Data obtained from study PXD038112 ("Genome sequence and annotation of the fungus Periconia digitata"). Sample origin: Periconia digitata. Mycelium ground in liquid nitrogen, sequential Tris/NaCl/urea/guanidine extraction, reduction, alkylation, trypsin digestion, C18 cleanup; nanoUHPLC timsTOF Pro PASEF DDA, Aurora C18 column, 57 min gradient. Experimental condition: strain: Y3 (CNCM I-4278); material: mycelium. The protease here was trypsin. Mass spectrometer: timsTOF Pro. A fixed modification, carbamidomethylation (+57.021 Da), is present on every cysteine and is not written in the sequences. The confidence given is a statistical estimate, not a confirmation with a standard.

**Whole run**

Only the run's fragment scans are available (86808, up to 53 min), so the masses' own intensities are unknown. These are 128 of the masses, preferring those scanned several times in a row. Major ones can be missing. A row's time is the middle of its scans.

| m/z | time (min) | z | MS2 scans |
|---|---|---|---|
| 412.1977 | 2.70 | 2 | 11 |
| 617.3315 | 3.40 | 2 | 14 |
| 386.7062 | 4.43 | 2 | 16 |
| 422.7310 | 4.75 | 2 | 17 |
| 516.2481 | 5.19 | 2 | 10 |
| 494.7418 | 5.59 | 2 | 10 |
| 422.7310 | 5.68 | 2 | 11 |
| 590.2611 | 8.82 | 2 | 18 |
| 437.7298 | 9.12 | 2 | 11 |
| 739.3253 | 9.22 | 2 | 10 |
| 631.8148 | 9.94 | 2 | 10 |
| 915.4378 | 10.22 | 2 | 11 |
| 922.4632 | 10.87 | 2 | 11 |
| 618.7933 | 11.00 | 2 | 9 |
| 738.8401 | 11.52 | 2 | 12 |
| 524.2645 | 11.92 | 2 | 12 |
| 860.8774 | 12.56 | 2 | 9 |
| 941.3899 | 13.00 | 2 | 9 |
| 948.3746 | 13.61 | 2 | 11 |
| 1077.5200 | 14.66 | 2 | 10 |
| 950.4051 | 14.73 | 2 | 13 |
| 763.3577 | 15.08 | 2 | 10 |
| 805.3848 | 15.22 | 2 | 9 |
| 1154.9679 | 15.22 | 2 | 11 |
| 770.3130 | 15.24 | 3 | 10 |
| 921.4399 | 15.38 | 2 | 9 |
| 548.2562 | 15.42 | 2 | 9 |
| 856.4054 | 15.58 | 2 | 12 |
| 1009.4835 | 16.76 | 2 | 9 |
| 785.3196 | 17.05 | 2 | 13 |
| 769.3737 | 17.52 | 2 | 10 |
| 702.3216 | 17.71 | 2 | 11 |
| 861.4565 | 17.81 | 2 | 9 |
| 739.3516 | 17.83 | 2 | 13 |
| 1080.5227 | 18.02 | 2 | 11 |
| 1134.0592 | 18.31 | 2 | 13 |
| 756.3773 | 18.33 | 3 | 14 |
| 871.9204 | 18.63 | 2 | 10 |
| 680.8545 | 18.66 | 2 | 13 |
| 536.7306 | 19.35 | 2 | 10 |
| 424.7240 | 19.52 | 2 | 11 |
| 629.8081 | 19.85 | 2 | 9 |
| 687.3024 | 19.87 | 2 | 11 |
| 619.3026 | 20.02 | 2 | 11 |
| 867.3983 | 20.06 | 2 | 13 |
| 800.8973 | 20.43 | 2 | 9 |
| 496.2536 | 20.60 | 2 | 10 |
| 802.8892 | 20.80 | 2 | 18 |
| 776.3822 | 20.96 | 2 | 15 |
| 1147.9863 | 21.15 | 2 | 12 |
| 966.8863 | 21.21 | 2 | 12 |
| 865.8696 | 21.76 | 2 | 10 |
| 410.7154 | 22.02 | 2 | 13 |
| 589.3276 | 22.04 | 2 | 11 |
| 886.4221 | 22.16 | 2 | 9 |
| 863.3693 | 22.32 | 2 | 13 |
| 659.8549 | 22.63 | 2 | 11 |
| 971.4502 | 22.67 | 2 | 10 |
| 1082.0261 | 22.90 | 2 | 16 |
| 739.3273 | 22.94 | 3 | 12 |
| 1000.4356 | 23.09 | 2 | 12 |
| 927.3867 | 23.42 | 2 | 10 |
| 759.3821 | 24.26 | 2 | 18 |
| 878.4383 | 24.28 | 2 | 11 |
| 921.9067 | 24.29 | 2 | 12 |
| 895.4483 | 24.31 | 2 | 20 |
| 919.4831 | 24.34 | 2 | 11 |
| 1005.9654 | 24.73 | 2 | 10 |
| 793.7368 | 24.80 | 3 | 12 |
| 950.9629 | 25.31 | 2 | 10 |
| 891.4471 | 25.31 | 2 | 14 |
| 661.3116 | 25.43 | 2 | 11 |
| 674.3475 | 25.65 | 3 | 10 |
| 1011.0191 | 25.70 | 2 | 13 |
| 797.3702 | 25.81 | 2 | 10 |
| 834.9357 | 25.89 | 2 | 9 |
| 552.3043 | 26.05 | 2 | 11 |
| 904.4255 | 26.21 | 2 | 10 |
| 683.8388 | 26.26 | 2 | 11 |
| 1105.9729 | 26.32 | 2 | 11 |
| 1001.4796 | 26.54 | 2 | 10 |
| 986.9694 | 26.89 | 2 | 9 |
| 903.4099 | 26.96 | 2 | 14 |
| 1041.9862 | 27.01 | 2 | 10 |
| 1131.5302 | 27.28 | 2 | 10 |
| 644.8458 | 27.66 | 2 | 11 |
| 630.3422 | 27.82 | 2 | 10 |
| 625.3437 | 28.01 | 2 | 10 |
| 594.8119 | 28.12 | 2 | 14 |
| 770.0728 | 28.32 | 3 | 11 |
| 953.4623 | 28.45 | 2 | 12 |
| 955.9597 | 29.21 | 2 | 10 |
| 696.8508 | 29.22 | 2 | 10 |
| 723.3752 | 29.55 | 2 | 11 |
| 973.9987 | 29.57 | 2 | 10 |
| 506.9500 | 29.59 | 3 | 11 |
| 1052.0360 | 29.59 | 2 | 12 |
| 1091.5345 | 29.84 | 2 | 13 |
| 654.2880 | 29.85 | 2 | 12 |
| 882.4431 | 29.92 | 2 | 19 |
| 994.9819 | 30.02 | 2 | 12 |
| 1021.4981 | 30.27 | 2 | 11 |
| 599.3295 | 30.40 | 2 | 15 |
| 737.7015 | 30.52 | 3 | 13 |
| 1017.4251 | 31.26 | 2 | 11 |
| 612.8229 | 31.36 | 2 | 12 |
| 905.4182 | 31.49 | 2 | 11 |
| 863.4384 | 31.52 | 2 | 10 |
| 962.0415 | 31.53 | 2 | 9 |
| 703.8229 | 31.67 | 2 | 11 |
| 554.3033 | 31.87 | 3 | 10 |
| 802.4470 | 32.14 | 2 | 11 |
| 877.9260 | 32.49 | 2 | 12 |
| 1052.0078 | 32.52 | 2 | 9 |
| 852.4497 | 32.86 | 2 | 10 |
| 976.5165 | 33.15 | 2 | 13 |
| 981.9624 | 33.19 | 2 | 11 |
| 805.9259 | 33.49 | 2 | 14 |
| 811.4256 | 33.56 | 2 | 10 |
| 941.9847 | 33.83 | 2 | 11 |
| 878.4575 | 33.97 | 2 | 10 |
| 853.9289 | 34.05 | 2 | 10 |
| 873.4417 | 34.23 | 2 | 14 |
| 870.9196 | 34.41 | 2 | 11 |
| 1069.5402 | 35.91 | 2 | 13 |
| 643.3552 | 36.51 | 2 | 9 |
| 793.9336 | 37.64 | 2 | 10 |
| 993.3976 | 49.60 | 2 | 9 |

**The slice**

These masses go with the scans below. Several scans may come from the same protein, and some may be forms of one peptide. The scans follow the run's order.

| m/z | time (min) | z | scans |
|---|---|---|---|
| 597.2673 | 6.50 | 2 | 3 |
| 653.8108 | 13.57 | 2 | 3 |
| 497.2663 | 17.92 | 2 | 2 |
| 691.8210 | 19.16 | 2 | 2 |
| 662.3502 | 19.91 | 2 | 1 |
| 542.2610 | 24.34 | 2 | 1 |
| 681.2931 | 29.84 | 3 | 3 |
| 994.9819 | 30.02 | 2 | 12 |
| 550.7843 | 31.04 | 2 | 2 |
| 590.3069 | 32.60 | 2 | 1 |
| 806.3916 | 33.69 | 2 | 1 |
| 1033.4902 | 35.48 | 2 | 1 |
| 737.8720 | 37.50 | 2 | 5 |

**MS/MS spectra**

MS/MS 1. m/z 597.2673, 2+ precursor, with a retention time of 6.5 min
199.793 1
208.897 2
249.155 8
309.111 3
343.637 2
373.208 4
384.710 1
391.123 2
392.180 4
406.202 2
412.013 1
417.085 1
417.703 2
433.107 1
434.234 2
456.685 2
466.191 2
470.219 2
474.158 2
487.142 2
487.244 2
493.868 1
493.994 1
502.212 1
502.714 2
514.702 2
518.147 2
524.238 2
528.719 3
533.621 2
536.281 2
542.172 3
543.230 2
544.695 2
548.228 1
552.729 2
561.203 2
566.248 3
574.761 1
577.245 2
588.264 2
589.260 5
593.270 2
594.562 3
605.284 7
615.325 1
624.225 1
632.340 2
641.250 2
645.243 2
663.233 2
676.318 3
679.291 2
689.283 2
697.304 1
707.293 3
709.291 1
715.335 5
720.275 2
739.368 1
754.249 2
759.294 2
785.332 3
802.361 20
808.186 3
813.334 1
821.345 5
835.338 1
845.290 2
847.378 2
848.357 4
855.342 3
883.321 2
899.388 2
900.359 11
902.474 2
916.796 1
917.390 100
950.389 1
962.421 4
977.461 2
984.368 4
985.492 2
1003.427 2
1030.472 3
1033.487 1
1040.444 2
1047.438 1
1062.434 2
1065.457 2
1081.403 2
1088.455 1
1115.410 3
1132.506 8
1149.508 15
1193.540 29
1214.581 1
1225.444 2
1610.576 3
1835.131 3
Assignment: YIDSNNNPEK
Posterior probability: 0.99
Competing matches: nothing close
Source protein: Clathrin heavy chain (PDIGIT_LOCUS14676, A0A9W4XRF2)
Marked peaks:
- y8+, 917.390
- prec+, 1193.540
- y7+, 802.361
- y8-NH3+, 900.359
- a2+, 249.155
- b7+, 821.345
- y6+, 715.335
- y3+, 373.208
- b3+, 392.180
- y9+, 1030.472
- y7-NH3+, 785.332
- b6+, 707.293
- prec-H2O++, 588.264
- y4-NH3+, 470.219
- y8-H2O+, 899.388
- y4+, 487.244
- b6-H2O+, 689.283
- b9+, 1047.438

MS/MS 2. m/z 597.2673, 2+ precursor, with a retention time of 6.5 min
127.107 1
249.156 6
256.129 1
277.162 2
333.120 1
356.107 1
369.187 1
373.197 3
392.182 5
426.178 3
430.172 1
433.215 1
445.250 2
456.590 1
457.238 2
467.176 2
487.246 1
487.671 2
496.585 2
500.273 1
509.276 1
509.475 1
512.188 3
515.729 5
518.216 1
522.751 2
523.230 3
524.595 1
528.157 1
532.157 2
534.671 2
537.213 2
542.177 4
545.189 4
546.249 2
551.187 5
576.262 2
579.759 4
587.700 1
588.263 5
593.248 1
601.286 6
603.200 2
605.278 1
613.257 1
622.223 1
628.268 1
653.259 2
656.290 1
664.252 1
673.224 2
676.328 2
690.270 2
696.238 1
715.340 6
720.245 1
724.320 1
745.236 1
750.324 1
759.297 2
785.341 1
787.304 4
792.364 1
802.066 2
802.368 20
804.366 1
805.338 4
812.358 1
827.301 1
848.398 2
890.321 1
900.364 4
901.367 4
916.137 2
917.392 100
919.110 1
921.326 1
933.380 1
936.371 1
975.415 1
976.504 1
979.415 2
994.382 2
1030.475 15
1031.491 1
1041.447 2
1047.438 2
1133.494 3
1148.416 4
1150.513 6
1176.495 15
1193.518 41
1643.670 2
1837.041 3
The same precursor as scan 1 and at about the same time. Shared peaks include that scan's b3+, b9+, y4+, y6+, y7+, y8+ and y9+.
Assignment: YIDSNNNPEK
Posterior probability: 0.99
Competing matches: nothing close
Source protein: Clathrin heavy chain (PDIGIT_LOCUS14676, A0A9W4XRF2)
Marked peaks:
- y8+, 917.392
- y7+, 802.368
- y9+, 1030.475
- a2+, 249.156
- y5+, 601.286
- y6+, 715.340
- b3+, 392.182
- prec-H2O++, 588.263
- b8-NH3+, 901.367
- y8-NH3+, 900.364
- b9+, 1047.438
- b6-NH3+, 690.270
- y4+, 487.246
- b5+, 593.248
- y7-NH3+, 785.341

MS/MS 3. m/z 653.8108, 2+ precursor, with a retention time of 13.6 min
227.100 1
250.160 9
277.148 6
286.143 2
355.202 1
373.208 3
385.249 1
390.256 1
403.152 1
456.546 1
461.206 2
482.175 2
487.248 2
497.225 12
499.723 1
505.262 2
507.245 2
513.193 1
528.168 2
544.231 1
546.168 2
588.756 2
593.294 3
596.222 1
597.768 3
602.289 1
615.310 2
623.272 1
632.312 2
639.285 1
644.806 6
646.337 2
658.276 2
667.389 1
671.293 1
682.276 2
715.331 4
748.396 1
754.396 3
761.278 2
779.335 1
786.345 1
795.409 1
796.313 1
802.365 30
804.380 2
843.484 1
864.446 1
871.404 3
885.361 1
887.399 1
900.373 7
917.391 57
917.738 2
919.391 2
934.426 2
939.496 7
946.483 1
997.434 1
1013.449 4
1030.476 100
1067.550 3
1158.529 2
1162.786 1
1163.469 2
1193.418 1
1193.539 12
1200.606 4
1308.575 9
Against scan 1, the neutral mass is about 113.09 Da heavier. Shared peaks include scan 1's y3+, y4+, y6+, y7+, y8+ and y9+. Moved by the same mass: that scan's b3+ to 505.262 (b4+ here), b7+ to 934.426 (b8+ here).
Assignment: IYIDSNNNPEK
Posterior probability: 0.99
Competing matches: nothing close
Source protein: Clathrin heavy chain (PDIGIT_LOCUS14676, A0A9W4XRF2)
Marked peaks:
- y9+, 1030.476
- y8+, 917.391
- y7+, 802.365
- y10+, 1193.539
- y8-NH3+, 900.373
- prec-H2O++, 644.806
- y6+, 715.331
- y3+, 373.208
- y4+, 487.248
- b8+, 934.426
- b4+, 505.262
- y10-NH3++, 588.756
- internal-PE, 227.100

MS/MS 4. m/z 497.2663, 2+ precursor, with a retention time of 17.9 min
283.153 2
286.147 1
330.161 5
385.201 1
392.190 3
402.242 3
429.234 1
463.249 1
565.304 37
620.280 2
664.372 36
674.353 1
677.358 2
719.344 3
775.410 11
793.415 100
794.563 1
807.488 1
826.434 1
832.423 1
Assignment: SIEVYVQR
Posterior probability: 0.99
Competing matches: nothing close
Source protein: Clathrin heavy chain (PDIGIT_LOCUS14676, A0A9W4XRF2)
Marked peaks:
- y6+, 793.415
- y4+, 565.304
- y5+, 664.372
- y6-H2O+, 775.410
- b3+, 330.161
- y3+, 402.242
- y4++, 283.153
- y2-NH3+, 286.147
- b4+, 429.234

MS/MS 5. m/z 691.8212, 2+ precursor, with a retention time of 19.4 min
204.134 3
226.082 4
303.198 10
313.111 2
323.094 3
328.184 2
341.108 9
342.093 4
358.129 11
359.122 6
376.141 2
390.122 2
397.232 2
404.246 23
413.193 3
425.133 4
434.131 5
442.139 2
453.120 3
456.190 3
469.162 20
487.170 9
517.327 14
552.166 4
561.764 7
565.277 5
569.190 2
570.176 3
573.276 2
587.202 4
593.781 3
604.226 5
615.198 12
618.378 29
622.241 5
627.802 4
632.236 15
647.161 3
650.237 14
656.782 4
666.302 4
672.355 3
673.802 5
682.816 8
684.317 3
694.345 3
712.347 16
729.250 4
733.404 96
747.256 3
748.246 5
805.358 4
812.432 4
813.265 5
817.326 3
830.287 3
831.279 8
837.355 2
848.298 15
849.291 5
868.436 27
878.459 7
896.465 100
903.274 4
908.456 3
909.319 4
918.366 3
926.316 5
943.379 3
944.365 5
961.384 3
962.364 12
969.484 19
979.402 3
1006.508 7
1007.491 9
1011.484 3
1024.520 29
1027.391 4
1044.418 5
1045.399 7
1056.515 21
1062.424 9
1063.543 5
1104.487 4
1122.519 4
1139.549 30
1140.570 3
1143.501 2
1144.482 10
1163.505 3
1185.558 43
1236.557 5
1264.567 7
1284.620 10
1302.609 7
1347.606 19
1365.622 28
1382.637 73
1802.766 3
Assignment: ENDQYDTLTVGK
Posterior probability: 0.99
Competing matches: nothing close
Source protein: Clathrin heavy chain (PDIGIT_LOCUS14676, A0A9W4XRF2)
Marked peaks:
- y8+, 896.465
- y7+, 733.404
- prec+, 1382.637
- y10+, 1139.549
- y6+, 618.378
- y9+, 1024.520
- y4+, 404.246
- b4-H2O+, 469.162
- b5-H2O+, 632.236
- b7-H2O+, 848.298
- y5+, 517.327
- b5+, 650.237
- b8-NH3+, 962.364
- y3+, 303.198
- y9-NH3+, 1007.491
- b3-H2O+, 341.108
- b4+, 487.170
- b9-H2O+, 1062.424
- prec-H2O++, 682.816
- y10-NH3++, 561.764
- y8-H2O+, 878.459
- y9-H2O+, 1006.508
- b3+, 359.122
- b7-NH3+, 849.291
- b11+, 1236.557
- a5+, 622.241
- b6-NH3+, 748.246
- b3-NH3+, 342.093
- y10-NH3+, 1122.519
- b2-H2O+, 226.082
- b8-H2O+, 961.384
- y2+, 204.134
- b8+, 979.402
- b6-H2O+, 747.256

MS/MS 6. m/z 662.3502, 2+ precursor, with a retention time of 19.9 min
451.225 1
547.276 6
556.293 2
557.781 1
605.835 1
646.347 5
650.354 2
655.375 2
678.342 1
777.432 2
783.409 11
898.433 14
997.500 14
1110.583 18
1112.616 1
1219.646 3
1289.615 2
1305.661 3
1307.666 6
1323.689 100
Assignment: NVLVDHVGSIDR
Posterior probability: 0.99
Competing matches: nothing close
Source protein: Clathrin heavy chain (PDIGIT_LOCUS14676, A0A9W4XRF2)
Marked peaks:
- prec+, 1323.689
- y10+, 1110.583
- y8+, 898.433
- y9+, 997.500
- y7+, 783.409
- y5+, 547.276
- y6+, 646.347
- internal-VDHV, 451.225

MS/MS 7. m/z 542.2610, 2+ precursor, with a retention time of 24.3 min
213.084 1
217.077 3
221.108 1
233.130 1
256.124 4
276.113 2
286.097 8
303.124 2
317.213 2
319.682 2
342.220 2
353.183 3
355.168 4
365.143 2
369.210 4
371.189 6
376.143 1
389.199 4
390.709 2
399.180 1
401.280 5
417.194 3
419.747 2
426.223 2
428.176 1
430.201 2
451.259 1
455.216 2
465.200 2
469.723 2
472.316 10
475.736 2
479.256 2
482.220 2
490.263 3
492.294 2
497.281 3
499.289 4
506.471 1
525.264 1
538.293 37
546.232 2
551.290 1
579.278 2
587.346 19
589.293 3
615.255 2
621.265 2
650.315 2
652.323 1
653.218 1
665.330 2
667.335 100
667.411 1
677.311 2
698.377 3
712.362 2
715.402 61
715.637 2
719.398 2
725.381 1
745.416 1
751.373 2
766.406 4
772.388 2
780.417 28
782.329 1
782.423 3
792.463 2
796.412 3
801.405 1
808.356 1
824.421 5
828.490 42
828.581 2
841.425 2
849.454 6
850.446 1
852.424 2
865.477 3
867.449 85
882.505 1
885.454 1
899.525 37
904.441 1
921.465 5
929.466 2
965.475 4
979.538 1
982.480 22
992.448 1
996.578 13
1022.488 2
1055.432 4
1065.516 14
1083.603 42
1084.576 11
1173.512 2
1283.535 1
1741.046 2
Assignment: TDSIESYIR
Posterior probability: 0.99
Competing matches: nothing close
Source protein: Clathrin heavy chain (PDIGIT_LOCUS14676, A0A9W4XRF2)
Marked peaks:
- y5+, 667.335
- y7+, 867.449
- y4+, 538.293
- y6+, 780.417
- y8+, 982.480
- b3-H2O+, 286.097
- a4+, 389.199
- b4+, 417.194
- b2+, 217.077
- b5+, 546.232
- b6-H2O+, 615.255
- y6++, 390.709
- a3+, 276.113
- y3+, 451.259
- b4-H2O+, 399.180

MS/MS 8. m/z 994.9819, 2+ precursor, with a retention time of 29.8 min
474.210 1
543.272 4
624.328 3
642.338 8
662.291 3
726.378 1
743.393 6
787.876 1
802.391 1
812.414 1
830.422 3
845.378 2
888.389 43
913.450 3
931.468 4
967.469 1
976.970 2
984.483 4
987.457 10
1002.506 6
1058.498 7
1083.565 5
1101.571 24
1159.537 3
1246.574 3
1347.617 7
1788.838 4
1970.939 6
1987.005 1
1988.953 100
Assignment: SLVDQVTSTAVPESTDPDK
Posterior probability: 0.99
Competing matches: nothing close
Source protein: Clathrin heavy chain (PDIGIT_LOCUS14676, A0A9W4XRF2)
Marked peaks:
- prec+, 1988.953
- y8+, 888.389
- b11+, 1101.571
- y9+, 987.457
- b6+, 642.338
- y13+, 1347.617
- y10+, 1058.498
- b10+, 1002.506
- b7+, 743.393
- b11-H2O+, 1083.565
- b5+, 543.272
- b10-H2O+, 984.483
- y17+, 1788.838
- b9+, 931.468
- b6-H2O+, 624.328
- y12+, 1246.574
- y11+, 1159.537
- b8+, 830.422
- b9-H2O+, 913.450
- y6+, 662.291
- y16++, 845.378
- y15++, 787.876
- b8-H2O+, 812.414
- y4+, 474.210

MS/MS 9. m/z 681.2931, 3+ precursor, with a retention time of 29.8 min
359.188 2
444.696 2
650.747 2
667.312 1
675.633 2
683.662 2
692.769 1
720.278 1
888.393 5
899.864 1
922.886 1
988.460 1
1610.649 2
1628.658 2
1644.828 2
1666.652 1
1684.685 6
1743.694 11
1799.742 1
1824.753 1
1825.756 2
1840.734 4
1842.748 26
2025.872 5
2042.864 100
Assignment: no reliable match

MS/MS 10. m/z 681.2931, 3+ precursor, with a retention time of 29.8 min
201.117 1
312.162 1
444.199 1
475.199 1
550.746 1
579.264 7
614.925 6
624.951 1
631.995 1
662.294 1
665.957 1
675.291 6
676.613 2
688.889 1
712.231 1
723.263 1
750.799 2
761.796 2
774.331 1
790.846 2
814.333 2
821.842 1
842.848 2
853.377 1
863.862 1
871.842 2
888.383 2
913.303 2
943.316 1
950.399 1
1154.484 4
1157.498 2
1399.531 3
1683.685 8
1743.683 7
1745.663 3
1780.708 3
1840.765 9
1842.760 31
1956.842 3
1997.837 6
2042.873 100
Assignment: SLVDQVTSTAVPESTDPDK, carrying an iron(III) ion in place of three protons (+52.911 Da) at an undetermined site
Posterior probability: 0.35
Competing matches: nothing close
Source protein: Clathrin heavy chain (PDIGIT_LOCUS14676, A0A9W4XRF2), if the peptide is right
Marked peaks:
- b16+, 1683.685
- prec-H2O+++, 675.291
- b11+, 1154.484
- b17+, 1780.708
- y8+, 888.383
- y16++, 871.842
- y6+, 662.294

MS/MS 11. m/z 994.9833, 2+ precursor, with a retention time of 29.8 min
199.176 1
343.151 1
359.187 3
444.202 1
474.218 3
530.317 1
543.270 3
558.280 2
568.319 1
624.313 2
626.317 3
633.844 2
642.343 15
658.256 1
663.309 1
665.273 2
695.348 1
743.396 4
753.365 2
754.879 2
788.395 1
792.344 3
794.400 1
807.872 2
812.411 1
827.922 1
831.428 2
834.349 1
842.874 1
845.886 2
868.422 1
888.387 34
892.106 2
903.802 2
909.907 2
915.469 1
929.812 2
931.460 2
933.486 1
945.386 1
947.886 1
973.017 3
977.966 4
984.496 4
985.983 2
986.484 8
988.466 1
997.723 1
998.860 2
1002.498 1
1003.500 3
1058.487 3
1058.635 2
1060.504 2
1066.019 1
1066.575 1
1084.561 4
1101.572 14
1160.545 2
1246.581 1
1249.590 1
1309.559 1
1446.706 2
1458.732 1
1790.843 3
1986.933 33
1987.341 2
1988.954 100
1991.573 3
The same precursor as scan 8 and at about the same time. Shared peaks include scan 8's b7+, b9+, b10+, b11+, y4+, y8+, y10+ and y12+.
Assignment: SLVDQVTSTAVPESTDPDK
Posterior probability: 0.90
Competing matches: nothing close
Source protein: Clathrin heavy chain (PDIGIT_LOCUS14676, A0A9W4XRF2)
Marked peaks:
- prec+, 1988.954
- y8+, 888.387
- b6+, 642.343
- b11+, 1101.572
- prec-NH3++, 986.484
- b10-H2O+, 984.496
- b11-NH3+, 1084.561
- b7+, 743.396
- y10+, 1058.487
- b5+, 543.270
- y3+, 359.187
- y4+, 474.218
- b9+, 931.460
- y14+, 1446.706
- prec-H2O++, 985.983
- b8-H2O+, 812.411
- b10+, 1002.498
- y12+, 1246.581

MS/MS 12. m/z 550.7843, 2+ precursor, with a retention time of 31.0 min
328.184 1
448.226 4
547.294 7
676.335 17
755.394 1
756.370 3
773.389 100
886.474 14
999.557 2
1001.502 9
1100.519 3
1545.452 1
Assignment: VDLPEVWSR
Posterior probability: 0.99
Competing matches: nothing close
Source protein: Clathrin heavy chain (PDIGIT_LOCUS14676, A0A9W4XRF2)
Marked peaks:
- y6+, 773.389
- y5+, 676.335
- y7+, 886.474
- y8+, 1001.502
- y4+, 547.294
- y3+, 448.226
- b3+, 328.184

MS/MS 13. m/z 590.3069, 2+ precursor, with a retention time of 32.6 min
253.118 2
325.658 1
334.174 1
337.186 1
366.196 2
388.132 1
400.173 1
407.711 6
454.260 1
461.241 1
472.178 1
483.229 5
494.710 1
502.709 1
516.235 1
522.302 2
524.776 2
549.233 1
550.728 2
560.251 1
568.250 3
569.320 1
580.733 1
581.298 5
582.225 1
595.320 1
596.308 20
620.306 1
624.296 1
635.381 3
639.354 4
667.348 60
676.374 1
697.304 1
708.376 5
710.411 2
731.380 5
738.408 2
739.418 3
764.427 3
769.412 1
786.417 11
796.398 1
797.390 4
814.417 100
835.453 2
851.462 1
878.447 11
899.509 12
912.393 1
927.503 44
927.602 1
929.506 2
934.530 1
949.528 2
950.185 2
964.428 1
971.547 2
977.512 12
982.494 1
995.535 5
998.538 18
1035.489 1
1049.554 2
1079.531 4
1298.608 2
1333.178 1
Assignment: RDPNLAFIAY
Posterior probability: 0.99
Competing matches: nothing close
Source protein: Clathrin heavy chain (PDIGIT_LOCUS14676, A0A9W4XRF2)
Marked peaks:
- b7+, 814.417
- b6+, 667.348
- b8+, 927.503
- b5+, 596.308
- b9+, 998.538
- a8+, 899.509
- a7+, 786.417
- b7++, 407.711
- b4+, 483.229
- prec-H2O++, 581.298
- a6+, 639.354
- b7-NH3+, 797.390
- y2+, 253.118
- y3+, 366.196
- b6++, 334.174
- b7-H2O+, 796.398

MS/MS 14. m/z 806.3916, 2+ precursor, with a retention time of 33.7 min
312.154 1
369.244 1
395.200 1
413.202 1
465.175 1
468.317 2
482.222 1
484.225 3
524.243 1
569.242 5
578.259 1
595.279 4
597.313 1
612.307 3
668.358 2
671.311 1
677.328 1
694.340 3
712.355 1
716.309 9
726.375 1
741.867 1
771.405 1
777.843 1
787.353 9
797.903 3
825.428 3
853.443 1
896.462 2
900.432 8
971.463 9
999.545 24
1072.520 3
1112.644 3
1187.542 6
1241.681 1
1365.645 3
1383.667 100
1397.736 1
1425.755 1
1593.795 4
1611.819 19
Assignment: EVPVDTALAFCYAR
Posterior probability: 0.99
Competing matches: nothing close
Source protein: Clathrin heavy chain (PDIGIT_LOCUS14676, A0A9W4XRF2)
Marked peaks:
- y12+, 1383.667
- y5+, 716.309
- y8+, 971.463
- y6+, 787.353
- y7+, 900.432
- y10+, 1187.542
- y4+, 569.242
- b7-H2O+, 694.340
- y12-H2O+, 1365.645
- b8+, 825.428
- y9+, 1072.520
- b9+, 896.462
- y13++, 741.867
- internal-PVD, 312.154
- b7+, 712.355
- internal-PVDT, 413.202

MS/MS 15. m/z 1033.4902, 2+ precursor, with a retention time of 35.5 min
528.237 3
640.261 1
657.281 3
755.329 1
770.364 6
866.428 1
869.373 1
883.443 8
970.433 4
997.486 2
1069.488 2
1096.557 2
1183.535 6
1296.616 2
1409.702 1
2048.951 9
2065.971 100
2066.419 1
Assignment: GQNDLELINVTNENSMFK
Posterior probability: 0.90
Competing matches: nothing close
Source protein: Clathrin heavy chain (PDIGIT_LOCUS14676, A0A9W4XRF2)
Marked peaks:
- prec+, 2065.971
- b8+, 883.443
- b7+, 770.364
- y10+, 1183.535
- y8+, 970.433
- b6+, 657.281
- b5+, 528.237
- y9+, 1069.488
- y11+, 1296.616
- b10+, 1096.557
- b9+, 997.486
- y7+, 869.373
- y6+, 755.329
- b8-NH3+, 866.428
- y12+, 1409.702
- b6-NH3+, 640.261

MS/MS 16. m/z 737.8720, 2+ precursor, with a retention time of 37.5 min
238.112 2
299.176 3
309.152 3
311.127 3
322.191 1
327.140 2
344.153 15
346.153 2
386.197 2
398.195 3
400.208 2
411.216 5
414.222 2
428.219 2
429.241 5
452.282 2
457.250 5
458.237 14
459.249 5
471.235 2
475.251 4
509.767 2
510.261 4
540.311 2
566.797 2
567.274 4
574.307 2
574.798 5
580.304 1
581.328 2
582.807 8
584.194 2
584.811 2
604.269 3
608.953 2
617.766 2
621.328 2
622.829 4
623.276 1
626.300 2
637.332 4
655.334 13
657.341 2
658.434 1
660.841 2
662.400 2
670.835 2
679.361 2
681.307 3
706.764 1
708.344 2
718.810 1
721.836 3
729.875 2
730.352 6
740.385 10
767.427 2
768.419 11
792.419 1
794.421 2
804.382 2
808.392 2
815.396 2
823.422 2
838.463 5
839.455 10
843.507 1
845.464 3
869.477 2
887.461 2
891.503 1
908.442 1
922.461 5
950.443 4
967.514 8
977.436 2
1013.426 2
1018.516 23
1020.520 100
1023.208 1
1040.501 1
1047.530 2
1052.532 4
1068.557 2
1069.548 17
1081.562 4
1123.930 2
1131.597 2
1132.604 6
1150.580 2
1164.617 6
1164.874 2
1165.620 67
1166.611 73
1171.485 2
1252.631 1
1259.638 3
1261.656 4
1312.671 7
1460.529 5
Assignment: TNQLPELEDFLR
Posterior probability: 0.25
Competing matches: nothing close
Source protein: Clathrin heavy chain (PDIGIT_LOCUS14676, A0A9W4XRF2), if the peptide is right
Marked peaks:
- y8+, 1018.516
- b3+, 344.153
- y10+, 1259.638
- y10-H2O++, 621.328
- y8++, 509.767
- y9+, 1131.597
- y6+, 792.419
- b9+, 1040.501
- b8-NH3+, 908.442

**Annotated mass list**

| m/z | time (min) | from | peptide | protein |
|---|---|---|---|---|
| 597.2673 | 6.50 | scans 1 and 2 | YIDSNNNPEK | Clathrin heavy chain (A0A9W4XRF2) |
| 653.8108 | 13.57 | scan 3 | IYIDSNNNPEK | Clathrin heavy chain (A0A9W4XRF2) |
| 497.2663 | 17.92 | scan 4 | SIEVYVQR | Clathrin heavy chain (A0A9W4XRF2) |
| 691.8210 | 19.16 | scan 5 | ENDQYDTLTVGK | Clathrin heavy chain (A0A9W4XRF2) |
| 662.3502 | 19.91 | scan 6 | NVLVDHVGSIDR | Clathrin heavy chain (A0A9W4XRF2) |
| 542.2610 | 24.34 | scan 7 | TDSIESYIR | Clathrin heavy chain (A0A9W4XRF2) |
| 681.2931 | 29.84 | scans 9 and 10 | SLVDQVTSTAVPESTDPDK + an iron(III) ion in place of three protons (+52.911 Da) (site open) (only a guess) | Clathrin heavy chain (A0A9W4XRF2), if the peptide is right |
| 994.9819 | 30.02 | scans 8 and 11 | SLVDQVTSTAVPESTDPDK | Clathrin heavy chain (A0A9W4XRF2) |
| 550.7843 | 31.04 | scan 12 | VDLPEVWSR | Clathrin heavy chain (A0A9W4XRF2) |
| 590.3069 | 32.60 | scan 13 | RDPNLAFIAY | Clathrin heavy chain (A0A9W4XRF2) |
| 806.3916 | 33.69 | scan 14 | EVPVDTALAFCYAR | Clathrin heavy chain (A0A9W4XRF2) |
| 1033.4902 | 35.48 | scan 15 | GQNDLELINVTNENSMFK | Clathrin heavy chain (A0A9W4XRF2) |
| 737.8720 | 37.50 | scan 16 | TNQLPELEDFLR (only a guess) | Clathrin heavy chain (A0A9W4XRF2), if the peptide is right |

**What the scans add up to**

- Scans 1, 2, 3, 4, 5, 6, 7, 8, 11, 12, 13, 14 and 15: 11 peptides of Clathrin heavy chain (PDIGIT_LOCUS14676, A0A9W4XRF2). These scans cover residues 808-815, 892-902, 906-917, 922-931, 934-951, 979-997, 1093-1104, 1112-1120, 1132-1140 and 1176-1189 of its 1683 residues. Scans 10 and 16 may belong here too.